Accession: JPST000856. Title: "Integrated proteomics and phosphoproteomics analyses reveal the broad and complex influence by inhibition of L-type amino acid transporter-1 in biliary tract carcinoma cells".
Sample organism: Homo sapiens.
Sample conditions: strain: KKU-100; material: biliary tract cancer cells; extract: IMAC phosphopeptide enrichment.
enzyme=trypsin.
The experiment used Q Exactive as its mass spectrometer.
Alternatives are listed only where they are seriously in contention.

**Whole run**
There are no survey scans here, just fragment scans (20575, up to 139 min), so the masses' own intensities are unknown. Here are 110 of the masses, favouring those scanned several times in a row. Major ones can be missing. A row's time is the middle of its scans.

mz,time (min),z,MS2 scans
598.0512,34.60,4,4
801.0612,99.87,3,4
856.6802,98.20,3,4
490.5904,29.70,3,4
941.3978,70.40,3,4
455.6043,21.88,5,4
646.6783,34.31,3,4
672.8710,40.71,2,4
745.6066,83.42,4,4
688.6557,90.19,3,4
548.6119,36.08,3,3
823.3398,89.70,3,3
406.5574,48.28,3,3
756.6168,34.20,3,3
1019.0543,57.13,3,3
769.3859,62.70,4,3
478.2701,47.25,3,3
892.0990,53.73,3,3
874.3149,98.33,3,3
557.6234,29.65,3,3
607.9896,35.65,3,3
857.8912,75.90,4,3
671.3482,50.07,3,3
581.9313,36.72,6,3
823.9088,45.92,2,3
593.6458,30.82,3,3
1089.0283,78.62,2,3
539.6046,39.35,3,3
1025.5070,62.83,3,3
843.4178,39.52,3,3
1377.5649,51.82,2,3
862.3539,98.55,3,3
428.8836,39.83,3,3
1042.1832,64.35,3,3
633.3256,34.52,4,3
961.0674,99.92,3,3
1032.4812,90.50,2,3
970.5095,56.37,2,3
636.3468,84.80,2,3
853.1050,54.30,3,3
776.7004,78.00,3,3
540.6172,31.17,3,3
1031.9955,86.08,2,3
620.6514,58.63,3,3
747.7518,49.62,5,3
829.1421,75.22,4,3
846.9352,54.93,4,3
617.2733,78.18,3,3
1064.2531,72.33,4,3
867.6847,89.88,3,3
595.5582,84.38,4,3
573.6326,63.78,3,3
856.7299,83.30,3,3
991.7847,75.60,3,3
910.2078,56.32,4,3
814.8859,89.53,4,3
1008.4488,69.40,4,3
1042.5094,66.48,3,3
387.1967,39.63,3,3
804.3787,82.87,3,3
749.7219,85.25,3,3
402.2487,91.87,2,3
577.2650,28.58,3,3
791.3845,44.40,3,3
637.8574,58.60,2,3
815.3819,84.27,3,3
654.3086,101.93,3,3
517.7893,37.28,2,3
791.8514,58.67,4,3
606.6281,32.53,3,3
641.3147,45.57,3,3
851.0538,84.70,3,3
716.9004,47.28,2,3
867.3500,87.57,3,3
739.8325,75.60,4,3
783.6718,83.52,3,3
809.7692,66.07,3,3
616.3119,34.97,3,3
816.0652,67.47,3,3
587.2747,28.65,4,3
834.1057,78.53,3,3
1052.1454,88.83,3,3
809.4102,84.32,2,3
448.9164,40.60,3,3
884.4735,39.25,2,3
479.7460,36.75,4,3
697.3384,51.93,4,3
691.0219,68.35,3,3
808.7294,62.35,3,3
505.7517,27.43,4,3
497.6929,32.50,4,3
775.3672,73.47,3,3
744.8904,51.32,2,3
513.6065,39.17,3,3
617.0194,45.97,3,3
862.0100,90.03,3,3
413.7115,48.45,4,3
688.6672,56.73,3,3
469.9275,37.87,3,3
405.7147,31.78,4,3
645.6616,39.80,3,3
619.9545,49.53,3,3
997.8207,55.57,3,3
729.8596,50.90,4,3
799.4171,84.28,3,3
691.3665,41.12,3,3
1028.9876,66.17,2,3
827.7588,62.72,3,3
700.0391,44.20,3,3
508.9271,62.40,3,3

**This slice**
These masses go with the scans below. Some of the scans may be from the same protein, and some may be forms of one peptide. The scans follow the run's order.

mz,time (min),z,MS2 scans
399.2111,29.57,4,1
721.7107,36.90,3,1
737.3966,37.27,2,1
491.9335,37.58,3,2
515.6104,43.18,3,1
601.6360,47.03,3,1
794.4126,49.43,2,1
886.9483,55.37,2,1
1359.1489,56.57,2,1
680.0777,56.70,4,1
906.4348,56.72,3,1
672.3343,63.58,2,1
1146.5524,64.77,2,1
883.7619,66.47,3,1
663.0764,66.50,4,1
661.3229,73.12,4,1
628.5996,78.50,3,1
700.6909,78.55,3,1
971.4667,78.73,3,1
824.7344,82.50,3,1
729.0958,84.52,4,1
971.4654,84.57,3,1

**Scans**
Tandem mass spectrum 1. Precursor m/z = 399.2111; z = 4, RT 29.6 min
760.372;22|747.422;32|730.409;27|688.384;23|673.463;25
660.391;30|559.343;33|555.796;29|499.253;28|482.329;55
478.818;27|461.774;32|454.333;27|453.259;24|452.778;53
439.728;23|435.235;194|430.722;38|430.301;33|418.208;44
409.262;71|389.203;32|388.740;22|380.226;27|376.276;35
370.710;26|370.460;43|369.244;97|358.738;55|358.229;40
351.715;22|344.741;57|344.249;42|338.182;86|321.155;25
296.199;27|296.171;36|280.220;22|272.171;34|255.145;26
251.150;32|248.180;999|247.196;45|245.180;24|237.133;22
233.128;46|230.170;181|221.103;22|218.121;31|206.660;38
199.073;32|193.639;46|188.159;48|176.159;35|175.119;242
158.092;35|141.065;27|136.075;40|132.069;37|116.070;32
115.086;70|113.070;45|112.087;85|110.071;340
Hits:
  [TMT6plex]-RIHT[Phospho]GERPYR - tentative
  [TMT6plex]-RLHT[Phospho]GERPYR - tentative
Mass alone cannot separate the I and L versions.
Protein: Zinc finger protein 408 (ZNF408, Q9H9D4) (or a close relative)
Ions assigned, assuming the first:
760.372;22 y6-NH3|747.422;32 ?|730.409;27 ?|688.384;23 ?|673.463;25 ?
660.391;30 ?|559.343;33 ?|555.796;29 y9-H3PO4²⁺|499.253;28 y8-H3PO4²⁺|482.329;55 b2-NH3
478.818;27 ?|461.774;32 ?|454.333;27 ?|453.259;24 b6-H3PO4²⁺|452.778;53 ?
439.728;23 ?|435.235;194 y3|430.722;38 y7-H3PO4²⁺|430.301;33 ?|418.208;44 y3-NH3
409.262;71 ?|389.203;32 y6²⁺|388.740;22 b5-H3PO4²⁺|380.226;27 ?|376.276;35 ?
370.710;26 ?|370.460;43 ?|369.244;97 ?|358.738;55 ?|358.229;40 ?
351.715;22 ?|344.741;57 ?|344.249;42 ?|338.182;86 y2|321.155;25 y2-NH3
296.199;27 ?|296.171;36 y4²⁺|280.220;22 ?|272.171;34 ?|255.145;26 ?
251.150;32 ?|248.180;999 ?|247.196;45 ?|245.180;24 ?|237.133;22 ?
233.128;46 ?|230.170;181 tag ion|221.103;22 ?|218.121;31 y3²⁺|206.660;38 ?
199.073;32 ?|193.639;46 b1²⁺|188.159;48 ?|176.159;35 ?|175.119;242 y1
158.092;35 y1-NH3|141.065;27 ?|136.075;40 Imm-Y|132.069;37 ?|116.070;32 ?
115.086;70 ?|113.070;45 ?|112.087;85 Imm-R-NH3|110.071;340 Imm-H

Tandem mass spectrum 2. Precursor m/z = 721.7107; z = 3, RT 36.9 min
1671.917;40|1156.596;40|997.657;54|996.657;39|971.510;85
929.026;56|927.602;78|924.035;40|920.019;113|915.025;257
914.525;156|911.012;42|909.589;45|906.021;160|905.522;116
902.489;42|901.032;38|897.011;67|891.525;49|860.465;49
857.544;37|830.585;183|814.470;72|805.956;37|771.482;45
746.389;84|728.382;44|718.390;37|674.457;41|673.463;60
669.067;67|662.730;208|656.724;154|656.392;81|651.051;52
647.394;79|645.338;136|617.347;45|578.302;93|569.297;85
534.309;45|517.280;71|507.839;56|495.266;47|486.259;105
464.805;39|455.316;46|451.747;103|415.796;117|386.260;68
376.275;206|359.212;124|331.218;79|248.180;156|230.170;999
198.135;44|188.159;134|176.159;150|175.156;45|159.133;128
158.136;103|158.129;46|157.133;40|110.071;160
Hits:
  [TMT6plex]-ETGQTRS[Phospho]PS[Phospho]PK[TMT6plex]K[TMT6plex] - firm
Protein: Pre-mRNA-splicing factor CWC25 homolog (CWC25, Q9NXE8)
Ions assigned:
1671.917;40 ?|1156.596;40 ?|997.657;54 ?|996.657;39 y5-H3PO4|971.510;85 b7-H3PO4
929.026;56 ?|927.602;78 ?|924.035;40 ?|920.019;113 ?|915.025;257 ?
914.525;156 ?|911.012;42 ?|909.589;45 ?|906.021;160 ?|905.522;116 ?
902.489;42 b6|901.032;38 ?|897.011;67 ?|891.525;49 ?|860.465;49 ?
857.544;37 ?|830.585;183 y3|814.470;72 ?|805.956;37 ?|771.482;45 ?
746.389;84 b5|728.382;44 b5-H2O|718.390;37 a5|674.457;41 ?|673.463;60 ?
669.067;67 ?|662.730;208 ?|656.724;154 ?|656.392;81 ?|651.051;52 ?
647.394;79 ?|645.338;136 b4|617.347;45 a4|578.302;93 ?|569.297;85 ?
534.309;45 ?|517.280;71 b3|507.839;56 ?|495.266;47 ?|486.259;105 b7-H3PO4²⁺
464.805;39 ?|455.316;46 ?|451.747;103 b6²⁺|415.796;117 y3²⁺|386.260;68 ?
376.275;206 y1|359.212;124 b1|331.218;79 a1|248.180;156 ?|230.170;999 tag ion
198.135;44 ?|188.159;134 ?|176.159;150 ?|175.156;45 ?|159.133;128 ?
158.136;103 ?|158.129;46 ?|157.133;40 ?|110.071;160 ?

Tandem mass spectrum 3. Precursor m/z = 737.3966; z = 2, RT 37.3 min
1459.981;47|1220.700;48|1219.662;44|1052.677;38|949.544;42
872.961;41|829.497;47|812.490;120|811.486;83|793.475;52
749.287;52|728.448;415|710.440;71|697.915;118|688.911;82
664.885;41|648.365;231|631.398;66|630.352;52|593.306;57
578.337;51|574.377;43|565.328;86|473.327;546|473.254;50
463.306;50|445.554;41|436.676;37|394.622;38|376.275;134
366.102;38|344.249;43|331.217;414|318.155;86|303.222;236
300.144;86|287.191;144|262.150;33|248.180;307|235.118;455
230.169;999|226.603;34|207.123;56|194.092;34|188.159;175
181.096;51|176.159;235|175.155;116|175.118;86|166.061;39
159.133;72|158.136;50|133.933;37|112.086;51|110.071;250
Hits:
  [TMT6plex]-TPHT[Phospho]PGTPK[TMT6plex] - firm
Protein: Microtubule-associated protein 2 (MAP2, P11137)
Ions assigned:
1459.981;47 ?|1220.700;48 ?|1219.662;44 ?|1052.677;38 ?|949.544;42 ?
872.961;41 ?|829.497;47 ?|812.490;120 ?|811.486;83 y6-H3PO4|793.475;52 ?
749.287;52 ?|728.448;415 y5|710.440;71 y5-H2O|697.915;118 ?|688.911;82 ?
664.885;41 ?|648.365;231 b4-H3PO4|631.398;66 y4|630.352;52 ?|593.306;57 ?
578.337;51 ?|574.377;43 y3|565.328;86 b3|473.327;546 y2|473.254;50 ?
463.306;50 ?|445.554;41 ?|436.676;37 ?|394.622;38 ?|376.275;134 y1
366.102;38 ?|344.249;43 ?|331.217;414 b1|318.155;86 ?|303.222;236 a1
300.144;86 ?|287.191;144 ?|262.150;33 ?|248.180;307 ?|235.118;455 ?
230.169;999 tag ion|226.603;34 ?|207.123;56 ?|194.092;34 ?|188.159;175 ?
181.096;51 ?|176.159;235 ?|175.155;116 ?|175.118;86 ?|166.061;39 ?
159.133;72 ?|158.136;50 ?|133.933;37 ?|112.086;51 ?|110.071;250 Imm-H

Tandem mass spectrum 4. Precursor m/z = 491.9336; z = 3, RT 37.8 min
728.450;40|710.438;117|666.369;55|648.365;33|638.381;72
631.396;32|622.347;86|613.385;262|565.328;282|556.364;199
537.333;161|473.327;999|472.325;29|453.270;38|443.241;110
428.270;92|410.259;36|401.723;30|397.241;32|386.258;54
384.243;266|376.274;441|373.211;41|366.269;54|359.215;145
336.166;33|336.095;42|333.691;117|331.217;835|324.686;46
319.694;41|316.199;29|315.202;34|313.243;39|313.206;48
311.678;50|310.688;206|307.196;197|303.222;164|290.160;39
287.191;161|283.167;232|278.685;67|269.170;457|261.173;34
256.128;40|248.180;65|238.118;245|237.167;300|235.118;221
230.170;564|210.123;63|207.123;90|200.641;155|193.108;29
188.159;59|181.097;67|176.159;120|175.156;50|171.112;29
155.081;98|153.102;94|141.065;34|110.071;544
Same neutral mass as scan 3, in a different charge state. Recurring here: that scan's b1, b3, y1, y2, y4 and y5.
Hits:
  [TMT6plex]-TPHT[Phospho]PGTPK[TMT6plex] - fair
  [TMT6plex]-TPHTPGT[Phospho]PK[TMT6plex] - speculative
The peaks do not settle the modification site.
Protein: Microtubule-associated protein 2 (MAP2, P11137)
Ions assigned, assuming the first:
728.450;40 y5|710.438;117 y5-H2O|666.369;55 ?|648.365;33 b4-H3PO4|638.381;72 ?
631.396;32 y4|622.347;86 ?|613.385;262 y4-H2O|565.328;282 b3|556.364;199 y3-H2O
537.333;161 a3|473.327;999 y2|472.325;29 ?|453.270;38 ?|443.241;110 ?
428.270;92 b2|410.259;36 b2-H2O|401.723;30 b6-H3PO4²⁺|397.241;32 ?|386.258;54 ?
384.243;266 ?|376.274;441 y1|373.211;41 b5-H3PO4²⁺|366.269;54 ?|359.215;145 ?
336.166;33 ?|336.095;42 internal T[Phospho]PG|333.691;117 ?|331.217;835 b1|324.686;46 b4-H3PO4²⁺
319.694;41 ?|316.199;29 y4²⁺|315.202;34 ?|313.243;39 ?|313.206;48 ?
311.678;50 ?|310.688;206 ?|307.196;197 y4-H2O²⁺|303.222;164 a1|290.160;39 ?
287.191;161 ?|283.167;232 b3²⁺|278.685;67 y3-H2O²⁺|269.170;457 ?|261.173;34 ?
256.128;40 internal PGT|248.180;65 ?|238.118;245 internal PGT-H2O|237.167;300 y2²⁺|235.118;221 internal PH
230.170;564 tag ion|210.123;63 ?|207.123;90 internal PH-CO|200.641;155 ?|193.108;29 ?
188.159;59 ?|181.097;67 ?|176.159;120 ?|175.156;50 ?|171.112;29 ?
155.081;98 internal PG|153.102;94 ?|141.065;34 ?|110.071;544 Imm-H

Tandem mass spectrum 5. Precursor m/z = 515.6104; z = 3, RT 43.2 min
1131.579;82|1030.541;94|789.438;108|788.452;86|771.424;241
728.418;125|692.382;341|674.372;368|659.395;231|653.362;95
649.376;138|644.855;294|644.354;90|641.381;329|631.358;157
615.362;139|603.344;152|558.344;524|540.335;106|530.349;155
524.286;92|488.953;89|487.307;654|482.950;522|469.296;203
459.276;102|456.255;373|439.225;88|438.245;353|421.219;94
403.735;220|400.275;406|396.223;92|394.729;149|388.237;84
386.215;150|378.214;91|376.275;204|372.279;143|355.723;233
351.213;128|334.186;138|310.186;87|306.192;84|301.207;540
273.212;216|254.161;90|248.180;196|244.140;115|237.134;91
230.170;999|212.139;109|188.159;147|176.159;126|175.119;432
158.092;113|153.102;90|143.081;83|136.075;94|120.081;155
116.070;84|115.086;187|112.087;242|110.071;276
Hits:
  [TMT6plex]-AVSAT[Phospho]PPRPPSR - good
Protein: Dual E2 ubiquitin-conjugating enzyme/E3 ubiquitin-protein ligase BIRC6 (BIRC6, Q9NR09)
Ions assigned:
1131.579;82 ?|1030.541;94 ?|789.438;108 y7-NH3|788.452;86 y7-H2O|771.424;241 ?
728.418;125 ?|692.382;341 y6-NH3|674.372;368 ?|659.395;231 ?|653.362;95 ?
649.376;138 ?|644.855;294 ?|644.354;90 ?|641.381;329 b5-H3PO4|631.358;157 ?
615.362;139 ?|603.344;152 ?|558.344;524 b4|540.335;106 b4-H2O|530.349;155 a4
524.286;92 y10-H3PO4²⁺|488.953;89 ?|487.307;654 b3|482.950;522 parent-H3PO4³⁺|469.296;203 b3-H2O
459.276;102 ?|456.255;373 y4|439.225;88 y4-NH3|438.245;353 y4-H2O|421.219;94 ?
403.735;220 y7²⁺|400.275;406 b2|396.223;92 ?|394.729;149 y7-H2O²⁺|388.237;84 ?
386.215;150 ?|378.214;91 ?|376.275;204 ?|372.279;143 a2|355.723;233 ?
351.213;128 internal PPR|334.186;138 ?|310.186;87 ?|306.192;84 ?|301.207;540 b1
273.212;216 a1|254.161;90 internal PR|248.180;196 ?|244.140;115 y2-H2O|237.134;91 ?
230.170;999 tag ion|212.139;109 ?|188.159;147 ?|176.159;126 ?|175.119;432 y1
158.092;113 y1-NH3|153.102;90 ?|143.081;83 ?|136.075;94 ?|120.081;155 ?
116.070;84 ?|115.086;187 ?|112.087;242 Imm-R-NH3|110.071;276 ?

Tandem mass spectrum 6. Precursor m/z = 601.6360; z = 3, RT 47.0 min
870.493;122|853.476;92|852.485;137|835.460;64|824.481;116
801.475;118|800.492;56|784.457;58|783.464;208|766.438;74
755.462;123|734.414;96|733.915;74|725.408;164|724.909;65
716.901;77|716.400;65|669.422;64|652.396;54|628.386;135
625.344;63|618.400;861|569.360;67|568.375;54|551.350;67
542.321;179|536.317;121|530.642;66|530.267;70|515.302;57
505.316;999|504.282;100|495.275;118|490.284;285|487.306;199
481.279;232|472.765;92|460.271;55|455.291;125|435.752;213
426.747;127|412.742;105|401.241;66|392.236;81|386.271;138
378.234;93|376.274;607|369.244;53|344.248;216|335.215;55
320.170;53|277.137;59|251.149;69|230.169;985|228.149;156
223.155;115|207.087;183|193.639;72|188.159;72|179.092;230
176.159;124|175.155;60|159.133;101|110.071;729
Hits:
  [TMT6plex]-RS[Phospho]LTNS[Phospho]HLEK[TMT6plex] - good
  [TMT6plex]-RSLT[Phospho]NS[Phospho]HLEK[TMT6plex] - speculative
The peaks do not settle the modification site.
Protein: Sodium-coupled neutral amino acid symporter 1 (SLC38A1, Q9H2H9)
Ions assigned, assuming the first:
870.493;122 ?|853.476;92 ?|852.485;137 ?|835.460;64 ?|824.481;116 y5-H3PO4
801.475;118 ?|800.492;56 ?|784.457;58 ?|783.464;208 b5-H3PO4|766.438;74 ?
755.462;123 y4|734.414;96 ?|733.915;74 ?|725.408;164 ?|724.909;65 ?
716.901;77 ?|716.400;65 ?|669.422;64 b4-H3PO4|652.396;54 ?|628.386;135 ?
625.344;63 ?|618.400;861 y3|569.360;67 ?|568.375;54 b3-H3PO4|551.350;67 ?
542.321;179 ?|536.317;121 ?|530.642;66 ?|530.267;70 ?|515.302;57 ?
505.316;999 y2|504.282;100 ?|495.275;118 ?|490.284;285 ?|487.306;199 y2-H2O
481.279;232 ?|472.765;92 ?|460.271;55 ?|455.291;125 b2-H3PO4|435.752;213 ?
426.747;127 ?|412.742;105 y5-H3PO4²⁺|401.241;66 ?|392.236;81 b5-H3PO4²⁺|386.271;138 b1
378.234;93 y4²⁺|376.274;607 y1|369.244;53 ?|344.248;216 ?|335.215;55 b4-H3PO4²⁺
320.170;53 ?|277.137;59 b2²⁺|251.149;69 internal HL|230.169;985 tag ion|228.149;156 b2-H3PO4²⁺
223.155;115 internal HL-CO|207.087;183 ?|193.639;72 b1²⁺|188.159;72 ?|179.092;230 ?
176.159;124 ?|175.155;60 ?|159.133;101 ?|110.071;729 Imm-H

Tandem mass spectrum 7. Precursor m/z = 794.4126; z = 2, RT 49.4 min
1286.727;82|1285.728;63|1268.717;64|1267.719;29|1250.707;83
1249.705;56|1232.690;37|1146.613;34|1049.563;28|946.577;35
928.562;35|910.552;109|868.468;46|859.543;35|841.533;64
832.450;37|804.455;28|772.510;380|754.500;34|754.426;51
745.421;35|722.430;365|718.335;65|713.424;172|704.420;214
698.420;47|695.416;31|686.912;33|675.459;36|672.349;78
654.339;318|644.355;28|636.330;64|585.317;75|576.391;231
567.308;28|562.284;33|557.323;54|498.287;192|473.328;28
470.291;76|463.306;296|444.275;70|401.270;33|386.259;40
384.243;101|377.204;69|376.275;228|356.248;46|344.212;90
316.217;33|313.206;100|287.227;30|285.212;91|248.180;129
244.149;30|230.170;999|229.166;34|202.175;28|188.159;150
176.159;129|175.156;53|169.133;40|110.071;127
Hits:
  [TMT6plex]-M[Oxidation]ANS[Phospho]SPVLSK[TMT6plex] - tentative
  [TMT6plex]-M[Oxidation]ANSS[Phospho]PVLSK[TMT6plex] - tentative
The peaks do not settle the modification site.
Protein: Pre-mRNA-splicing factor CWC25 homolog (CWC25, Q9NXE8)
Ions assigned, assuming the first:
1286.727;82 ?|1285.728;63 ?|1268.717;64 ?|1267.719;29 ?|1250.707;83 ?
1249.705;56 ?|1232.690;37 ?|1146.613;34 ?|1049.563;28 ?|946.577;35 ?
928.562;35 y7-H3PO4|910.552;109 ?|868.468;46 ?|859.543;35 y6|841.533;64 y6-H2O
832.450;37 ?|804.455;28 ?|772.510;380 y5|754.500;34 y5-H2O|754.426;51 ?
745.421;35 parent-H3PO4²⁺|722.430;365 ?|718.335;65 b5-H3PO4|713.424;172 ?|704.420;214 ?
698.420;47 ?|695.416;31 ?|686.912;33 ?|675.459;36 y4|672.349;78 ?
654.339;318 ?|644.355;28 ?|636.330;64 ?|585.317;75 ?|576.391;231 y3
567.308;28 ?|562.284;33 b3|557.323;54 y9-H3PO4²⁺|498.287;192 b3-CH4SO|473.328;28 ?
470.291;76 ?|463.306;296 y2|444.275;70 ?|401.270;33 ?|386.259;40 ?
384.243;101 b2-CH4SO|377.204;69 b1|376.275;228 y1|356.248;46 ?|344.212;90 ?
316.217;33 ?|313.206;100 ?|287.227;30 ?|285.212;91 ?|248.180;129 ?
244.149;30 ?|230.170;999 tag ion|229.166;34 ?|202.175;28 ?|188.159;150 ?
176.159;129 ?|175.156;53 ?|169.133;40 ?|110.071;127 ?

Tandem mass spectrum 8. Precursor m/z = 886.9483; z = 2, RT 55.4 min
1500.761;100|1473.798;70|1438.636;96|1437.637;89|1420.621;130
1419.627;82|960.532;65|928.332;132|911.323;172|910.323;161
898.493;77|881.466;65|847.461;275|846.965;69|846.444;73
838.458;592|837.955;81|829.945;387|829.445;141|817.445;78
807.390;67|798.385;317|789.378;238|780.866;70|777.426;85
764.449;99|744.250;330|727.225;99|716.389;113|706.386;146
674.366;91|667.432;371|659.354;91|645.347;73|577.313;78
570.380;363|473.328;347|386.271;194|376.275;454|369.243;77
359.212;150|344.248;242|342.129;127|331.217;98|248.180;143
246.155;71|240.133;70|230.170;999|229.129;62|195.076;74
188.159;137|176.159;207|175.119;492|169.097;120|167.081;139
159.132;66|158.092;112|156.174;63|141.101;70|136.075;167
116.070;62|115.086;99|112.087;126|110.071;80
Hits:
  [TMT6plex]-ESNRLS[Phospho]APSYLAR - firm
Protein: Protein salvador homolog 1 (SAV1, Q9H4B6)
Ions assigned:
1500.761;100 ?|1473.798;70 ?|1438.636;96 ?|1437.637;89 ?|1420.621;130 ?
1419.627;82 ?|960.532;65 ?|928.332;132 ?|911.323;172 ?|910.323;161 ?
898.493;77 b6-H3PO4|881.466;65 ?|847.461;275 ?|846.965;69 ?|846.444;73 y8-H3PO4
838.458;592 ?|837.955;81 parent-H3PO4²⁺|829.945;387 ?|829.445;141 ?|817.445;78 ?
807.390;67 ?|798.385;317 ?|789.378;238 ?|780.866;70 ?|777.426;85 y7
764.449;99 ?|744.250;330 ?|727.225;99 ?|716.389;113 b4|706.386;146 y6
674.366;91 ?|667.432;371 ?|659.354;91 ?|645.347;73 ?|577.313;78 b9-H3PO4²⁺
570.380;363 ?|473.328;347 ?|386.271;194 ?|376.275;454 ?|369.243;77 ?
359.212;150 b1|344.248;242 ?|342.129;127 ?|331.217;98 a1|248.180;143 ?
246.155;71 y2|240.133;70 ?|230.170;999 tag ion|229.129;62 y2-NH3|195.076;74 ?
188.159;137 ?|176.159;207 ?|175.119;492 y1|169.097;120 ?|167.081;139 ?
159.132;66 ?|158.092;112 y1-NH3|156.174;63 ?|141.101;70 ?|136.075;167 Imm-Y
116.070;62 ?|115.086;99 ?|112.087;126 Imm-R-NH3|110.071;80 ?

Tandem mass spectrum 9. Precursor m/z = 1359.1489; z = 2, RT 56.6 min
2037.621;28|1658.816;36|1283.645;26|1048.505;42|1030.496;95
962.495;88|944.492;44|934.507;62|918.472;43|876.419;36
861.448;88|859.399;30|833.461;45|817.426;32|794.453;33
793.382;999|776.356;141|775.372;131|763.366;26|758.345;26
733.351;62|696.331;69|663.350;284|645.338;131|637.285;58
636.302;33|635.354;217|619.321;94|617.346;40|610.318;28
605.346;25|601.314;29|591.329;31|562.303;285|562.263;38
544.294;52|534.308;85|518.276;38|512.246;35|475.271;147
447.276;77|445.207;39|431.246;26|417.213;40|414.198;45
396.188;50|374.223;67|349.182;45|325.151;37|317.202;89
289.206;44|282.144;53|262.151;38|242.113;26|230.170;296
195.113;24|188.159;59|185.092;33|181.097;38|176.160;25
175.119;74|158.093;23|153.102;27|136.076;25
Hits:
  [TMT6plex]-SGTSTPTTPGSTAIT[Phospho]PGTPPSYSSR - tentative
  [TMT6plex]-SGTSTPTTPGSTAITPGT[Phospho]PPSYSSR - speculative
  [TMT6plex]-SGTSTPTTPGS[Phospho]TAITPGTPPSYSSR - speculative
  [TMT6plex]-SGTSTPTTPGST[Phospho]AITPGTPPSYSSR - speculative
The peaks do not settle the modification site.
Protein: Microtubule-associated protein 2 (MAP2, P11137)
Ions assigned, assuming the first:
2037.621;28 ?|1658.816;36 ?|1283.645;26 ?|1048.505;42 y10|1030.496;95 y10-H2O
962.495;88 b8|944.492;44 b8-H2O|934.507;62 a8|918.472;43 ?|876.419;36 y8-H2O
861.448;88 b7|859.399;30 ?|833.461;45 a7|817.426;32 ?|794.453;33 ?
793.382;999 y7|776.356;141 y7-NH3|775.372;131 y7-H2O|763.366;26 ?|758.345;26 ?
733.351;62 ?|696.331;69 y6|663.350;284 b5|645.338;131 b5-H2O|637.285;58 ?
636.302;33 ?|635.354;217 a5|619.321;94 ?|617.346;40 ?|610.318;28 ?
605.346;25 ?|601.314;29 ?|591.329;31 ?|562.303;285 b4|562.263;38 ?
544.294;52 b4-H2O|534.308;85 a4|518.276;38 ?|512.246;35 y4|475.271;147 b3
447.276;77 a3|445.207;39 internal PPSY|431.246;26 ?|417.213;40 ?|414.198;45 internal PGSTA
396.188;50 ?|374.223;67 b2|349.182;45 y3|325.151;37 ?|317.202;89 b1
289.206;44 a1|282.144;53 internal PPS|262.151;38 y2|242.113;26 internal PGS|230.170;296 tag ion
195.113;24 internal PP|188.159;59 ?|185.092;33 internal PS|181.097;38 ?|176.160;25 ?
175.119;74 y1|158.093;23 y1-NH3|153.102;27 ?|136.076;25 Imm-Y

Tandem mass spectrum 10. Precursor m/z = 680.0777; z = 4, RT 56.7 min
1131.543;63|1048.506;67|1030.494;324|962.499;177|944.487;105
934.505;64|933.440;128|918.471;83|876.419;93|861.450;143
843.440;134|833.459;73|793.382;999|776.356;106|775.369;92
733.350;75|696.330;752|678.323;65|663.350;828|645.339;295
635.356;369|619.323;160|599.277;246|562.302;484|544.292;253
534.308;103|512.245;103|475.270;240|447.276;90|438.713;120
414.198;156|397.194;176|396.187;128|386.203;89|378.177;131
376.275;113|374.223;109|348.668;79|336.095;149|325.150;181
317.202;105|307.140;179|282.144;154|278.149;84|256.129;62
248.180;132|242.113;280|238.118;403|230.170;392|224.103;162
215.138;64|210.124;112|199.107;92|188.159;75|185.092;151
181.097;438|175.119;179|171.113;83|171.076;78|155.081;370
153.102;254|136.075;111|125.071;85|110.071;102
Hits:
  [TMT6plex]-SGTSTPTTPGSTAITPGT[Phospho]PPSYSSR - firm
Protein: Microtubule-associated protein 2 (MAP2, P11137)
Ions assigned:
1131.543;63 y11-H3PO4|1048.506;67 ?|1030.494;324 y10-H3PO4|962.499;177 b8|944.487;105 b8-H2O
934.505;64 a8|933.440;128 y9-H3PO4|918.471;83 ?|876.419;93 y8-H3PO4|861.450;143 b7
843.440;134 b7-H2O|833.459;73 a7|793.382;999 y7|776.356;106 y7-NH3|775.369;92 y7-H2O
733.350;75 ?|696.330;752 y6|678.323;65 y6-H2O|663.350;828 b5|645.339;295 b5-H2O
635.356;369 a5|619.323;160 ?|599.277;246 y5|562.302;484 b4|544.292;253 b4-H2O
534.308;103 a4|512.245;103 y4|475.270;240 b3|447.276;90 a3|438.713;120 y8-H3PO4²⁺
414.198;156 internal PGSTA|397.194;176 y7²⁺|396.187;128 ?|386.203;89 ?|378.177;131 ?
376.275;113 ?|374.223;109 b2|348.668;79 y6²⁺|336.095;149 internal PGT[Phospho]|325.150;181 ?
317.202;105 b1|307.140;179 ?|282.144;154 internal PPS|278.149;84 ?|256.129;62 internal TPG
248.180;132 ?|242.113;280 internal PGS|238.118;403 internal TPG-H2O|230.170;392 tag ion|224.103;162 internal PGS-H2O
215.138;64 internal IT|210.124;112 ?|199.107;92 internal TP|188.159;75 ?|185.092;151 internal PS
181.097;438 internal TP-H2O|175.119;179 y1|171.113;83 internal TP-CO|171.076;78 ?|155.081;370 internal PG
153.102;254 ?|136.075;111 Imm-Y|125.071;85 ?|110.071;102 ?

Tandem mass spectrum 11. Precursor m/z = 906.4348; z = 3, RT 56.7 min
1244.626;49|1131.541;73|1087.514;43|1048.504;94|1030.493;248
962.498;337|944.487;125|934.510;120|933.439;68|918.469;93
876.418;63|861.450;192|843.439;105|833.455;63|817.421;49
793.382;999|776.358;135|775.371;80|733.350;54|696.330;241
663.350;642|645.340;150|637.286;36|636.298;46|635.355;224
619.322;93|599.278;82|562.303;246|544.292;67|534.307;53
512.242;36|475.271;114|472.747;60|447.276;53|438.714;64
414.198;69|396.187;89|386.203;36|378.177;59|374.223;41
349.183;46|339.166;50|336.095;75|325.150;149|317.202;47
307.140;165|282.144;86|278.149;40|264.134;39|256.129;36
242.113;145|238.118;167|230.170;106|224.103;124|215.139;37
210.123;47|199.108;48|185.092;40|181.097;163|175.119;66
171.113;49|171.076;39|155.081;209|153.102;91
Same neutral mass as scan 10, at another charge and at about the same time. Recurring here: that scan's b5, b7, b8, y1, y4, y5, y6 and y7.
Hits:
  [TMT6plex]-SGTSTPTTPGSTAITPGT[Phospho]PPSYSSR - good
Protein: Microtubule-associated protein 2 (MAP2, P11137)
Ions assigned:
1244.626;49 y12-H3PO4|1131.541;73 y11-H3PO4|1087.514;43 ?|1048.504;94 ?|1030.493;248 y10-H3PO4
962.498;337 b8|944.487;125 b8-H2O|934.510;120 ?|933.439;68 y9-H3PO4|918.469;93 ?
876.418;63 y8-H3PO4|861.450;192 b7|843.439;105 b7-H2O|833.455;63 a7|817.421;49 ?
793.382;999 y7|776.358;135 y7-NH3|775.371;80 y7-H2O|733.350;54 ?|696.330;241 y6
663.350;642 b5|645.340;150 b5-H2O|637.286;36 ?|636.298;46 ?|635.355;224 a5
619.322;93 ?|599.278;82 y5|562.303;246 b4|544.292;67 b4-H2O|534.307;53 a4
512.242;36 y4|475.271;114 b3|472.747;60 ?|447.276;53 a3|438.714;64 y8-H3PO4²⁺
414.198;69 internal PGSTA|396.187;89 ?|386.203;36 ?|378.177;59 ?|374.223;41 b2
349.183;46 y3|339.166;50 ?|336.095;75 internal PGT[Phospho]|325.150;149 ?|317.202;47 b1
307.140;165 ?|282.144;86 internal PPS|278.149;40 ?|264.134;39 internal PPS-H2O|256.129;36 internal TPG
242.113;145 internal PGS|238.118;167 internal TPG-H2O|230.170;106 tag ion|224.103;124 internal PGS-H2O|215.139;37 internal IT
210.123;47 ?|199.108;48 internal TP|185.092;40 internal PS|181.097;163 internal TP-H2O|175.119;66 y1
171.113;49 internal TP-CO|171.076;39 ?|155.081;209 internal PG|153.102;91 ?

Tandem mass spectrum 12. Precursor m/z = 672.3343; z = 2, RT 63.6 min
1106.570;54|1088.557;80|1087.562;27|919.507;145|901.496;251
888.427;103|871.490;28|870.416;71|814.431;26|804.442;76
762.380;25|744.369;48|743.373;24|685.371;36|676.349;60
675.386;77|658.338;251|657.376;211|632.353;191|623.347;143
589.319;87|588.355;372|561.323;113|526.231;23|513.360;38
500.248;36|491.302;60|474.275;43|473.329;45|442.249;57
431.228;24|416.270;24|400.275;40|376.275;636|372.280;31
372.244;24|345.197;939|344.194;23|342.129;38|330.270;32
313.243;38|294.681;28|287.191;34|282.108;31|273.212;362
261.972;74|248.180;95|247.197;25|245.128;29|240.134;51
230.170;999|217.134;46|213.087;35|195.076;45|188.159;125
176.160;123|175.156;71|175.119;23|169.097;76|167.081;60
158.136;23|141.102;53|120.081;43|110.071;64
Hits:
  [TMT6plex]-DPFS[Phospho]PDK[TMT6plex] - firm
Protein: Breast cancer metastasis-suppressor 1-like protein (BRMS1L, Q5PSV4)
Ions assigned:
1106.570;54 ?|1088.557;80 ?|1087.562;27 ?|919.507;145 ?|901.496;251 y6-H3PO4
888.427;103 ?|871.490;28 ?|870.416;71 b6-H3PO4|814.431;26 ?|804.442;76 y5-H3PO4
762.380;25 ?|744.369;48 ?|743.373;24 ?|685.371;36 ?|676.349;60 ?
675.386;77 ?|658.338;251 b4-H3PO4|657.376;211 y4-H3PO4|632.353;191 ?|623.347;143 parent-H3PO4²⁺
589.319;87 b3|588.355;372 y3|561.323;113 a3|526.231;23 ?|513.360;38 ?
500.248;36 ?|491.302;60 y2|474.275;43 y2-NH3|473.329;45 ?|442.249;57 b2
431.228;24 ?|416.270;24 ?|400.275;40 ?|376.275;636 y1|372.280;31 ?
372.244;24 ?|345.197;939 b1|344.194;23 ?|342.129;38 ?|330.270;32 ?
313.243;38 ?|294.681;28 ?|287.191;34 ?|282.108;31 ?|273.212;362 ?
261.972;74 ?|248.180;95 ?|247.197;25 ?|245.128;29 internal PF|240.134;51 ?
230.170;999 tag ion|217.134;46 internal PF-CO|213.087;35 internal PD|195.076;45 ?|188.159;125 ?
176.160;123 ?|175.156;71 ?|175.119;23 ?|169.097;76 ?|167.081;60 ?
158.136;23 ?|141.102;53 ?|120.081;43 Imm-F|110.071;64 ?

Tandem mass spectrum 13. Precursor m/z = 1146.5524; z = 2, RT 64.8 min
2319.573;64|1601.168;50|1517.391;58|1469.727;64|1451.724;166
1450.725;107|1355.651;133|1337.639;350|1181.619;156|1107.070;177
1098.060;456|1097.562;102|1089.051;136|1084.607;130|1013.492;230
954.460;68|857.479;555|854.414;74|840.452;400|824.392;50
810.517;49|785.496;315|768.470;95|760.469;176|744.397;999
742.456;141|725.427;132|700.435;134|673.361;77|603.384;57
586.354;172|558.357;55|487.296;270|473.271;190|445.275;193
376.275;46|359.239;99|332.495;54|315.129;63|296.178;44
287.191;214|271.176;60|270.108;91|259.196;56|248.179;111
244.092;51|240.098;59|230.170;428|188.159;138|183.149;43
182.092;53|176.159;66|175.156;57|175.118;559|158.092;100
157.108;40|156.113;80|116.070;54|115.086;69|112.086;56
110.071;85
Hits:
  [TMT6plex]-GWLRDPSAS[Phospho]PGDAGEQAIR - fair
  [TMT6plex]-GWLRDPS[Phospho]ASPGDAGEQAIR - speculative
The peaks do not settle the modification site.
Protein: Vinculin (VCL, P18206)
Ions assigned, assuming the first:
2319.573;64 ?|1601.168;50 ?|1517.391;58 ?|1469.727;64 ?|1451.724;166 b12-H3PO4 M+1
1450.725;107 b12-H3PO4|1355.651;133 ?|1337.639;350 y14-H3PO4|1181.619;156 b9-H3PO4|1107.070;177 ?
1098.060;456 ?|1097.562;102 parent-H3PO4²⁺|1089.051;136 ?|1084.607;130 ?|1013.492;230 y10
954.460;68 y18-H3PO4²⁺|857.479;555 b5|854.414;74 b15-H3PO4²⁺|840.452;400 b5-NH3|824.392;50 ?
810.517;49 ?|785.496;315 ?|768.470;95 ?|760.469;176 ?|744.397;999 y7
742.456;141 b4|725.427;132 b4-NH3|700.435;134 ?|673.361;77 y6|603.384;57 ?
586.354;172 b3|558.357;55 a3|487.296;270 y4|473.271;190 b2|445.275;193 a2
376.275;46 ?|359.239;99 y3|332.495;54 ?|315.129;63 internal GEQ|296.178;44 ?
287.191;214 b1|271.176;60 y2-NH3|270.108;91 internal PGD|259.196;56 a1|248.179;111 ?
244.092;51 internal GDA|240.098;59 ?|230.170;428 tag ion|188.159;138 ?|183.149;43 ?
182.092;53 ?|176.159;66 ?|175.156;57 ?|175.118;559 y1|158.092;100 y1-NH3
157.108;40 y1-H2O|156.113;80 ?|116.070;54 ?|115.086;69 ?|112.086;56 Imm-R-NH3
110.071;85 ?

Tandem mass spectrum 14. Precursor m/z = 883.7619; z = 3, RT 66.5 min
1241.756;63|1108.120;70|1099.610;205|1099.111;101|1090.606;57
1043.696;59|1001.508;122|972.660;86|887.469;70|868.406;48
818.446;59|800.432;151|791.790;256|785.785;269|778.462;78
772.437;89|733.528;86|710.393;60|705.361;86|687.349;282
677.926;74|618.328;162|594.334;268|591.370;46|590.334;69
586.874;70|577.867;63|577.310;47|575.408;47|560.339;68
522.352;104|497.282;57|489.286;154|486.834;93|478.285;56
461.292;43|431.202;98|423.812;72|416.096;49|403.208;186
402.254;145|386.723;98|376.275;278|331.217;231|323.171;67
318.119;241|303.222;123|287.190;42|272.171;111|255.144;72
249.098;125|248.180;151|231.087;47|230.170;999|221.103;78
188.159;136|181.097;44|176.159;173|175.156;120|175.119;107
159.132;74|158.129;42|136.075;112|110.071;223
Hits:
  [TMT6plex]-TASESIS[Phospho]NLS[Phospho]EAGS[Phospho]IK[TMT6plex]K[TMT6plex] - good
Protein: CAP-Gly domain-containing linker protein 1 (CLIP1, P30622)
Ions assigned:
1241.756;63 ?|1108.120;70 ?|1099.610;205 ?|1099.111;101 ?|1090.606;57 ?
1043.696;59 y6-H3PO4|1001.508;122 b8-H3PO4|972.660;86 y5-H3PO4|887.469;70 b7-H3PO4|868.406;48 ?
818.446;59 b6|800.432;151 b6-H2O|791.790;256 ?|785.785;269 ?|778.462;78 ?
772.437;89 ?|733.528;86 y2|710.393;60 ?|705.361;86 b5|687.349;282 b5-H2O
677.926;74 ?|618.328;162 b4|594.334;268 ?|591.370;46 ?|590.334;69 a4
586.874;70 y7-H3PO4²⁺|577.867;63 ?|577.310;47 ?|575.408;47 ?|560.339;68 ?
522.352;104 y6-H3PO4²⁺|497.282;57 ?|489.286;154 b3|486.834;93 y5-H3PO4²⁺|478.285;56 ?
461.292;43 a3|431.202;98 ?|423.812;72 y3²⁺|416.096;49 ?|403.208;186 ?
402.254;145 b2|386.723;98 ?|376.275;278 y1|331.217;231 b1|323.171;67 ?
318.119;241 ?|303.222;123 a1|287.190;42 ?|272.171;111 ?|255.144;72 ?
249.098;125 ?|248.180;151 ?|231.087;47 ?|230.170;999 tag ion|221.103;78 ?
188.159;136 ?|181.097;44 ?|176.159;173 ?|175.156;120 ?|175.119;107 ?
159.132;74 ?|158.129;42 ?|136.075;112 ?|110.071;223 ?

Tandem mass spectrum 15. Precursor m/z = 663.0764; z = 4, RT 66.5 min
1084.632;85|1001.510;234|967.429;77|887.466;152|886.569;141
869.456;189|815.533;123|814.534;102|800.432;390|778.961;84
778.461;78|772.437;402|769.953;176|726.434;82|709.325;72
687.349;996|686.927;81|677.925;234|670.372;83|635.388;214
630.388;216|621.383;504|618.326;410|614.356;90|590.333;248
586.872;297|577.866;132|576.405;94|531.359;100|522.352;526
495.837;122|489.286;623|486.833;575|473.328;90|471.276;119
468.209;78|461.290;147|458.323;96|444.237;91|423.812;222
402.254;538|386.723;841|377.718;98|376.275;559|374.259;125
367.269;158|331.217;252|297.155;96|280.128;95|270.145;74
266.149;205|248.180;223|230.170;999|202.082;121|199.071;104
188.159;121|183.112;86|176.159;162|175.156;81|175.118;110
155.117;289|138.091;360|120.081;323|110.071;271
Same neutral mass as scan 14, in a different charge state and at about the same time. A modification may sit on another residue here, which would move the fragments between the two sites. Recurring here: scan 14's b1, b2, b3, b4, y1 and y3²⁺.
Hits:
  [TMT6plex]-TASES[Phospho]ISNLS[Phospho]EAGS[Phospho]IK[TMT6plex]K[TMT6plex] - good
Protein: CAP-Gly domain-containing linker protein 1 (CLIP1, P30622)
Ions assigned:
1084.632;85 ?|1001.510;234 b8-H3PO4|967.429;77 b7-H2O|887.466;152 b7-H3PO4|886.569;141 ?
869.456;189 ?|815.533;123 ?|814.534;102 ?|800.432;390 b6-H3PO4|778.961;84 ?
778.461;78 ?|772.437;402 ?|769.953;176 ?|726.434;82 ?|709.325;72 ?
687.349;996 b5-H3PO4|686.927;81 ?|677.925;234 ?|670.372;83 y8-H3PO4²⁺|635.388;214 ?
630.388;216 ?|621.383;504 ?|618.326;410 b4|614.356;90 ?|590.333;248 a4
586.872;297 y7-H3PO4²⁺|577.866;132 ?|576.405;94 ?|531.359;100 ?|522.352;526 y6-H3PO4²⁺
495.837;122 ?|489.286;623 b3|486.833;575 y5-H3PO4²⁺|473.328;90 ?|471.276;119 b3-H2O
468.209;78 ?|461.290;147 a3|458.323;96 y4-H3PO4²⁺|444.237;91 ?|423.812;222 y3²⁺
402.254;538 b2|386.723;841 ?|377.718;98 ?|376.275;559 y1|374.259;125 a2
367.269;158 y2²⁺|331.217;252 b1|297.155;96 ?|280.128;95 ?|270.145;74 ?
266.149;205 ?|248.180;223 ?|230.170;999 tag ion|202.082;121 internal SN|199.071;104 ?
188.159;121 ?|183.112;86 ?|176.159;162 ?|175.156;81 ?|175.118;110 ?
155.117;289 ?|138.091;360 ?|120.081;323 ?|110.071;271 ?

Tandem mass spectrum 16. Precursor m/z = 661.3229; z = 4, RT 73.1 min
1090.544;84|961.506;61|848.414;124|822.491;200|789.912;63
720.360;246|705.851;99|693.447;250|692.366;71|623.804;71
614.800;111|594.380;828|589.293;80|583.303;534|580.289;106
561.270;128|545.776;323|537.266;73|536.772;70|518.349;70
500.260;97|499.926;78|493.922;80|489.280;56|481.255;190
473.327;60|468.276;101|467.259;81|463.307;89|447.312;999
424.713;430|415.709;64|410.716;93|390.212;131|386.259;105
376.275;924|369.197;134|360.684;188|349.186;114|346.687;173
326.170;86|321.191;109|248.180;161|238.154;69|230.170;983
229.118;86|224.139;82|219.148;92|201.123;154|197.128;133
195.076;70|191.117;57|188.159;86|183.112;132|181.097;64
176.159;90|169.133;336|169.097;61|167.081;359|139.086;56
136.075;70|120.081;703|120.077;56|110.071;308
Hits:
  [TMT6plex]-THDHQLES[Phospho]SLS[Phospho]PVEVFAK[TMT6plex] - tentative
  [TMT6plex]-THDHQLESS[Phospho]LS[Phospho]PVEVFAK[TMT6plex] - tentative
The peaks do not settle the modification site.
Protein: Kinetochore-associated protein DSN1 homolog (DSN1, Q9H410)
Ions assigned, assuming the first:
1090.544;84 b7|961.506;61 b6|848.414;124 b5|822.491;200 y5|789.912;63 ?
720.360;246 b4|705.851;99 ?|693.447;250 y4|692.366;71 a4|623.804;71 b9-H3PO4²⁺
614.800;111 ?|594.380;828 y3|589.293;80 ?|583.303;534 b3|580.289;106 b8-H3PO4²⁺
561.270;128 ?|545.776;323 b7²⁺|537.266;73 b7-NH3²⁺|536.772;70 b7-H2O²⁺|518.349;70 ?
500.260;97 ?|499.926;78 ?|493.922;80 ?|489.280;56 ?|481.255;190 b6²⁺
473.327;60 ?|468.276;101 b2|467.259;81 ?|463.307;89 ?|447.312;999 y2
424.713;430 b5²⁺|415.709;64 b5-H2O²⁺|410.716;93 ?|390.212;131 ?|386.259;105 ?
376.275;924 y1|369.197;134 ?|360.684;188 b4²⁺|349.186;114 ?|346.687;173 ?
326.170;86 internal PVE|321.191;109 ?|248.180;161 ?|238.154;69 ?|230.170;983 tag ion
229.118;86 internal VE|224.139;82 ?|219.148;92 ?|201.123;154 internal SL|197.128;133 internal PV
195.076;70 ?|191.117;57 ?|188.159;86 ?|183.112;132 internal SL-H2O|181.097;64 ?
176.159;90 ?|169.133;336 internal PV-CO|169.097;61 ?|167.081;359 ?|139.086;56 ?
136.075;70 ?|120.081;703 Imm-F|120.077;56 ?|110.071;308 Imm-H

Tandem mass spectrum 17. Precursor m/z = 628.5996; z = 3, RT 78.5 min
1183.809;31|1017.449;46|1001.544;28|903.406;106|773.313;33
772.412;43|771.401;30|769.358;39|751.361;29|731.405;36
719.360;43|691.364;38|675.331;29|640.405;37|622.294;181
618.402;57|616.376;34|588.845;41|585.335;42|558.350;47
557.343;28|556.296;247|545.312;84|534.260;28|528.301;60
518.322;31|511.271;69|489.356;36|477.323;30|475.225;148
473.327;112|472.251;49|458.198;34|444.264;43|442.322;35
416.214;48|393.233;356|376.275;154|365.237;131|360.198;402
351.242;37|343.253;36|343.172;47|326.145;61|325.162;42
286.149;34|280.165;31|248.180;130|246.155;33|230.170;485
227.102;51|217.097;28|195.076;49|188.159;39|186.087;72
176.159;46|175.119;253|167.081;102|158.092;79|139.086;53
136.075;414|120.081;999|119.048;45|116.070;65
Hits:
  [TMT6plex]-YYYS[Phospho]DNFFDGQR - firm
Protein: Protein salvador homolog 1 (SAV1, Q9H4B6)
Ions assigned:
1183.809;31 ?|1017.449;46 b6-H3PO4|1001.544;28 ?|903.406;106 b5-H3PO4|773.313;33 ?
772.412;43 ?|771.401;30 ?|769.358;39 y6|751.361;29 ?|731.405;36 ?
719.360;43 b3|691.364;38 a3|675.331;29 ?|640.405;37 ?|622.294;181 y5
618.402;57 ?|616.376;34 ?|588.845;41 ?|585.335;42 ?|558.350;47 ?
557.343;28 ?|556.296;247 b2|545.312;84 ?|534.260;28 ?|528.301;60 a2
518.322;31 ?|511.271;69 ?|489.356;36 ?|477.323;30 ?|475.225;148 y4
473.327;112 ?|472.251;49 ?|458.198;34 y4-NH3|444.264;43 ?|442.322;35 ?
416.214;48 ?|393.233;356 b1|376.275;154 ?|365.237;131 a1|360.198;402 y3
351.242;37 ?|343.253;36 ?|343.172;47 y3-NH3|326.145;61 ?|325.162;42 ?
286.149;34 y2-NH3|280.165;31 ?|248.180;130 ?|246.155;33 ?|230.170;485 tag ion
227.102;51 ?|217.097;28 ?|195.076;49 ?|188.159;39 ?|186.087;72 internal GQ
176.159;46 ?|175.119;253 y1|167.081;102 ?|158.092;79 y1-NH3|139.086;53 ?
136.075;414 Imm-Y|120.081;999 Imm-F|119.048;45 ?|116.070;65 ?

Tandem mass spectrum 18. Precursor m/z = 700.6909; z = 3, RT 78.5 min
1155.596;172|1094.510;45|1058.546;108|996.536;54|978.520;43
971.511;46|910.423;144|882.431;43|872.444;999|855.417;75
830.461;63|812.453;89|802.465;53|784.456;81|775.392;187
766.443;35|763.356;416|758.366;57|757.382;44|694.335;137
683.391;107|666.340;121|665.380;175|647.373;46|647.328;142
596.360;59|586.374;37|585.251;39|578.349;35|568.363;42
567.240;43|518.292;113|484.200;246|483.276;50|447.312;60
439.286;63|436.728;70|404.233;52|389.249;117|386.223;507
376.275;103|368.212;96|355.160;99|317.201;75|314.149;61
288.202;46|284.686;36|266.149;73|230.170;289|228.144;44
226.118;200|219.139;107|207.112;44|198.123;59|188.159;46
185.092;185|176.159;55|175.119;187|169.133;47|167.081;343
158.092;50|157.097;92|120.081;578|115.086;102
Hits: no confident match

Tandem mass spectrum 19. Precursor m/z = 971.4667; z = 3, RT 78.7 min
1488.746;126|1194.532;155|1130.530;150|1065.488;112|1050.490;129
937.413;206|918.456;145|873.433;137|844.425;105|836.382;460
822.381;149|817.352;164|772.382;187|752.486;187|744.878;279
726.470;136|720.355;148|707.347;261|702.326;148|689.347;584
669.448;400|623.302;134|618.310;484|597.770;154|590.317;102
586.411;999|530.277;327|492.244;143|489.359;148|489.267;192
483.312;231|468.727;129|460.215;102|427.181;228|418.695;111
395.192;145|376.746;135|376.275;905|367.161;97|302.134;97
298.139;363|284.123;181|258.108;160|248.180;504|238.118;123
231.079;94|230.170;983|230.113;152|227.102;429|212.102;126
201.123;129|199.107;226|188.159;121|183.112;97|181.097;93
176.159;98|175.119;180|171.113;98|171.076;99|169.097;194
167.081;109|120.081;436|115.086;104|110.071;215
Hits:
  [TMT6plex]-MQEAM[Oxidation]TQEVSDVFSDTTT[Phospho]PIK[TMT6plex] - good
Protein: Vinculin (VCL, P18206)
Ions assigned:
1488.746;126 ?|1194.532;155 b8|1130.530;150 b8-CH4SO|1065.488;112 b7|1050.490;129 ?
937.413;206 ?|918.456;145 ?|873.433;137 b6-CH4SO|844.425;105 ?|836.382;460 b5
822.381;149 ?|817.352;164 ?|772.382;187 b5-CH4SO|752.486;187 ?|744.878;279 ?
726.470;136 ?|720.355;148 ?|707.347;261 ?|702.326;148 ?|689.347;584 b4
669.448;400 y4-H3PO4|623.302;134 ?|618.310;484 b3|597.770;154 ?|590.317;102 a3
586.411;999 y3|530.277;327 ?|492.244;143 ?|489.359;148 y2|489.267;192 b2
483.312;231 ?|468.727;129 ?|460.215;102 ?|427.181;228 ?|418.695;111 ?
395.192;145 ?|376.746;135 ?|376.275;905 y1|367.161;97 ?|302.134;97 internal VSD
298.139;363 ?|284.123;181 internal VSD-H2O|258.108;160 ?|248.180;504 ?|238.118;123 ?
231.079;94 ?|230.170;983 tag ion|230.113;152 ?|227.102;429 ?|212.102;126 ?
201.123;129 ?|199.107;226 ?|188.159;121 ?|183.112;97 ?|181.097;93 ?
176.159;98 ?|175.119;180 ?|171.113;98 ?|171.076;99 ?|169.097;194 ?
167.081;109 ?|120.081;436 Imm-F|115.086;104 ?|110.071;215 ?

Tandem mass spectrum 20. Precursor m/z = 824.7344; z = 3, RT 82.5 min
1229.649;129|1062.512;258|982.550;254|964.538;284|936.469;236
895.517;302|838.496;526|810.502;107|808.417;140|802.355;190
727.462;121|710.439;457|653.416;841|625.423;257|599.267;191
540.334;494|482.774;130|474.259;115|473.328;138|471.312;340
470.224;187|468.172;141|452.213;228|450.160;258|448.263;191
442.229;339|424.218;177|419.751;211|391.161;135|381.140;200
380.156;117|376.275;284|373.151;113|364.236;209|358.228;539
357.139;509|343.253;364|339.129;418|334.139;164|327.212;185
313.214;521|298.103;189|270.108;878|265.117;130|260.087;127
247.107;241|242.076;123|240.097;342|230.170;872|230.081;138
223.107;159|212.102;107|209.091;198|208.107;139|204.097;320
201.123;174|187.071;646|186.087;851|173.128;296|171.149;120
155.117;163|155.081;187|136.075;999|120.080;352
Hits:
  [TMT6plex]-QLS[Phospho]LGQGSYTVVQPGDSLEQG - firm
Protein: FERM domain-containing protein 8 (FRMD8, Q9BZ67)
Ions assigned:
1229.649;129 ?|1062.512;258 b8-H2O|982.550;254 b8-H3PO4|964.538;284 ?|936.469;236 b6
895.517;302 b7-H3PO4|838.496;526 b6-H3PO4|810.502;107 ?|808.417;140 b5|802.355;190 y8
727.462;121 ?|710.439;457 b5-H3PO4|653.416;841 b4-H3PO4|625.423;257 ?|599.267;191 internal PGDSLE
540.334;494 b3-H3PO4|482.774;130 ?|474.259;115 ?|473.328;138 ?|471.312;340 b2
470.224;187 internal PGDSL|468.172;141 ?|452.213;228 ?|450.160;258 ?|448.263;191 ?
442.229;339 ?|424.218;177 ?|419.751;211 ?|391.161;135 ?|381.140;200 ?
380.156;117 ?|376.275;284 ?|373.151;113 ?|364.236;209 ?|358.228;539 b1
357.139;509 internal PGDS|343.253;364 ?|339.129;418 ?|334.139;164 ?|327.212;185 ?
313.214;521 ?|298.103;189 ?|270.108;878 internal PGD|265.117;130 ?|260.087;127 internal GDS
247.107;241 ?|242.076;123 internal GDS-H2O|240.097;342 ?|230.170;872 tag ion|230.081;138 ?
223.107;159 ?|212.102;107 ?|209.091;198 ?|208.107;139 ?|204.097;320 y2
201.123;174 ?|187.071;646 y2-NH3|186.087;851 y2-H2O|173.128;296 ?|171.149;120 ?
155.117;163 ?|155.081;187 ?|136.075;999 Imm-Y|120.080;352 ?

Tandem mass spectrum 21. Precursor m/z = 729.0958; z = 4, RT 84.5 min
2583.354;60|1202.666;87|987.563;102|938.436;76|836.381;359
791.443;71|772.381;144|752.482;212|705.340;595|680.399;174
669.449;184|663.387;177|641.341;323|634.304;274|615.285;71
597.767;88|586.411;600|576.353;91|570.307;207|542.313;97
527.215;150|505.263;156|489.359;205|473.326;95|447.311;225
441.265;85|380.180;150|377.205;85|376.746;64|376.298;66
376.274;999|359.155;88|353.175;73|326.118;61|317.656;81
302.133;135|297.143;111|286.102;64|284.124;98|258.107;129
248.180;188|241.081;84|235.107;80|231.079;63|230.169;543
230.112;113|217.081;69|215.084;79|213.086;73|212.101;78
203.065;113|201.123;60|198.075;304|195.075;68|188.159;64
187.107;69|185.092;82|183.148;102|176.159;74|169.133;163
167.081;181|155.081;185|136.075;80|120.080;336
Hits:
  [TMT6plex]-M[Oxidation]QEAMTQEVSDVFSDTTT[Phospho]PIK[TMT6plex] as its M+1 isotope - fair
Protein: Vinculin (VCL, P18206), if the peptide is right
Ions assigned:
2583.354;60 ?|1202.666;87 ?|987.563;102 ?|938.436;76 ?|836.381;359 b5
791.443;71 ?|772.381;144 b5-CH4SO|752.482;212 ?|705.340;595 b4|680.399;174 ?
669.449;184 y4-H3PO4|663.387;177 ?|641.341;323 b4-CH4SO|634.304;274 b3|615.285;71 ?
597.767;88 ?|586.411;600 y3|576.353;91 ?|570.307;207 b3-CH4SO|542.313;97 ?
527.215;150 ?|505.263;156 b2|489.359;205 y2|473.326;95 ?|447.311;225 ?
441.265;85 b2-CH4SO|380.180;150 ?|377.205;85 b1|376.746;64 ?|376.298;66 ?
376.274;999 y1|359.155;88 internal TQE|353.175;73 ?|326.118;61 ?|317.656;81 ?
302.133;135 internal VSD|297.143;111 ?|286.102;64 ?|284.124;98 internal VSD-H2O|258.107;129 ?
248.180;188 ?|241.081;84 ?|235.107;80 ?|231.079;63 ?|230.169;543 tag ion
230.112;113 ?|217.081;69 ?|215.084;79 ?|213.086;73 ?|212.101;78 ?
203.065;113 ?|201.123;60 ?|198.075;304 ?|195.075;68 ?|188.159;64 ?
187.107;69 ?|185.092;82 ?|183.148;102 ?|176.159;74 ?|169.133;163 ?
167.081;181 ?|155.081;185 ?|136.075;80 ?|120.080;336 Imm-F

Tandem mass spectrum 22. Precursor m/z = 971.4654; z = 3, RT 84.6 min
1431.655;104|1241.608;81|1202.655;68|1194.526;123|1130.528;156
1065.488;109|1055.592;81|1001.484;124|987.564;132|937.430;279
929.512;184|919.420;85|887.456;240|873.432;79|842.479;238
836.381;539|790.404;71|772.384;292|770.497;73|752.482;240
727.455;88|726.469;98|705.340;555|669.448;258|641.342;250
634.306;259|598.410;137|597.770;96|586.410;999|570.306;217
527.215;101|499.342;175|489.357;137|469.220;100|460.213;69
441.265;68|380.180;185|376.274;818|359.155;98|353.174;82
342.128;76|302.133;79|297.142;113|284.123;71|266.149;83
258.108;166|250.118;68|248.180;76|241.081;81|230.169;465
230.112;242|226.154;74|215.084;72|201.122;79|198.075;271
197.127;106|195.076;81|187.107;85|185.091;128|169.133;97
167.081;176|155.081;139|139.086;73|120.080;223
The same precursor as scan 19, but 6 min later. A modification may sit on another residue here, which would move the fragments between the two sites. The peaks in common include that scan's b5, b7, b8, y1, y2 and y3.
Hits:
  [TMT6plex]-M[Oxidation]QEAMTQEVSDVFSDTTT[Phospho]PIK[TMT6plex] - good
Protein: Vinculin (VCL, P18206)
Ions assigned:
1431.655;104 b11-CH4SO|1241.608;81 ?|1202.655;68 ?|1194.526;123 b8|1130.528;156 b8-CH4SO
1065.488;109 b7|1055.592;81 ?|1001.484;124 b7-CH4SO|987.564;132 ?|937.430;279 b6
929.512;184 ?|919.420;85 b6-H2O|887.456;240 ?|873.432;79 b6-CH4SO|842.479;238 ?
836.381;539 b5|790.404;71 ?|772.384;292 b5-CH4SO|770.497;73 y5-H3PO4|752.482;240 ?
727.455;88 ?|726.469;98 ?|705.340;555 b4|669.448;258 y4-H3PO4|641.342;250 b4-CH4SO
634.306;259 b3|598.410;137 ?|597.770;96 ?|586.410;999 y3|570.306;217 b3-CH4SO
527.215;101 ?|499.342;175 ?|489.357;137 y2|469.220;100 ?|460.213;69 ?
441.265;68 b2-CH4SO|380.180;185 ?|376.274;818 y1|359.155;98 internal TQE|353.174;82 ?
342.128;76 ?|302.133;79 internal VSD|297.142;113 ?|284.123;71 internal VSD-H2O|266.149;83 ?
258.108;166 ?|250.118;68 ?|248.180;76 ?|241.081;81 ?|230.169;465 tag ion
230.112;242 ?|226.154;74 ?|215.084;72 ?|201.122;79 ?|198.075;271 ?
197.127;106 ?|195.076;81 ?|187.107;85 ?|185.091;128 ?|169.133;97 ?
167.081;176 ?|155.081;139 ?|139.086;73 ?|120.080;223 Imm-F

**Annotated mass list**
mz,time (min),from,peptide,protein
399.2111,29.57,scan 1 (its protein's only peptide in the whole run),[TMT6plex]-RIHT[Phospho]GERPYR (I or L uncertain),ZNF408 (or a close relative) (rests on one peptide)
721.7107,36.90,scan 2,[TMT6plex]-ETGQTRS[Phospho]PS[Phospho]PK[TMT6plex]K[TMT6plex],CWC25
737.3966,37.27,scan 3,[TMT6plex]-TPHT[Phospho]PGTPK[TMT6plex],MAP2
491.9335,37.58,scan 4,[TMT6plex]-TPHT[Phospho]PGTPK[TMT6plex] (site uncertain),MAP2
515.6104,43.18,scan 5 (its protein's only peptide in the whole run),[TMT6plex]-AVSAT[Phospho]PPRPPSR,BIRC6 (rests on one peptide)
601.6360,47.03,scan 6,[TMT6plex]-RS[Phospho]LTNS[Phospho]HLEK[TMT6plex] (site uncertain),SLC38A1
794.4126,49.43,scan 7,[TMT6plex]-M[Oxidation]ANS[Phospho]SPVLSK[TMT6plex] (site uncertain),CWC25
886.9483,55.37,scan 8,[TMT6plex]-ESNRLS[Phospho]APSYLAR,SAV1
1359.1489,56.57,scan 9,[TMT6plex]-SGTSTPTTPGSTAIT[Phospho]PGTPPSYSSR (site uncertain),MAP2
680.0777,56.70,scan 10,[TMT6plex]-SGTSTPTTPGSTAITPGT[Phospho]PPSYSSR,MAP2
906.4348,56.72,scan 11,[TMT6plex]-SGTSTPTTPGSTAITPGT[Phospho]PPSYSSR,MAP2
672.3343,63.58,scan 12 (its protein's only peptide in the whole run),[TMT6plex]-DPFS[Phospho]PDK[TMT6plex],BRMS1L (rests on one peptide)
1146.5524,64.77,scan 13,[TMT6plex]-GWLRDPSAS[Phospho]PGDAGEQAIR (site uncertain),VCL
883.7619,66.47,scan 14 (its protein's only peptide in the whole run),[TMT6plex]-TASESIS[Phospho]NLS[Phospho]EAGS[Phospho]IK[TMT6plex]K[TMT6plex],CLIP1 (rests on one peptide)
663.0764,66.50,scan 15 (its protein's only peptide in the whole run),[TMT6plex]-TASES[Phospho]ISNLS[Phospho]EAGS[Phospho]IK[TMT6plex]K[TMT6plex],CLIP1 (rests on one peptide)
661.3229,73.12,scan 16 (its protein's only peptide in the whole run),[TMT6plex]-THDHQLES[Phospho]SLS[Phospho]PVEVFAK[TMT6plex] (site uncertain),DSN1 (rests on one peptide)
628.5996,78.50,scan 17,[TMT6plex]-YYYS[Phospho]DNFFDGQR,SAV1
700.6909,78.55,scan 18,unknown,-
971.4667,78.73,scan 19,[TMT6plex]-MQEAM[Oxidation]TQEVSDVFSDTTT[Phospho]PIK[TMT6plex],VCL
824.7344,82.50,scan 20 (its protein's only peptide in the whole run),[TMT6plex]-QLS[Phospho]LGQGSYTVVQPGDSLEQG,FRMD8 (rests on one peptide)
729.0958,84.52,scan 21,[TMT6plex]-M[Oxidation]QEAMTQEVSDVFSDTTT[Phospho]PIK[TMT6plex] as its M+1 isotope (uncertain),"VCL, if the peptide is right"
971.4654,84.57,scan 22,[TMT6plex]-M[Oxidation]QEAMTQEVSDVFSDTTT[Phospho]PIK[TMT6plex],VCL

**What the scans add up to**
- Scans 2 and 7: 2 peptides of Pre-mRNA-splicing factor CWC25 homolog (CWC25, Q9NXE8). These scans cover residues 214-223 and 310-321 of its 425 residues.
- Scans 3, 4, 9, 10 and 11: 2 peptides of Microtubule-associated protein 2 (MAP2, P11137). These scans cover residues 1588-1612 and 1625-1633 of its 1827 residues.
- Scans 8 and 17: 2 peptides of Protein salvador homolog 1 (SAV1, Q9H4B6). These scans cover residues 89-101 and 133-144 of its 383 residues.
- Scans 13, 19 and 22: 2 peptides of Vinculin (VCL, P18206). These scans cover residues 282-300 and 587-607 of its 1134 residues. Scan 21 may belong here too.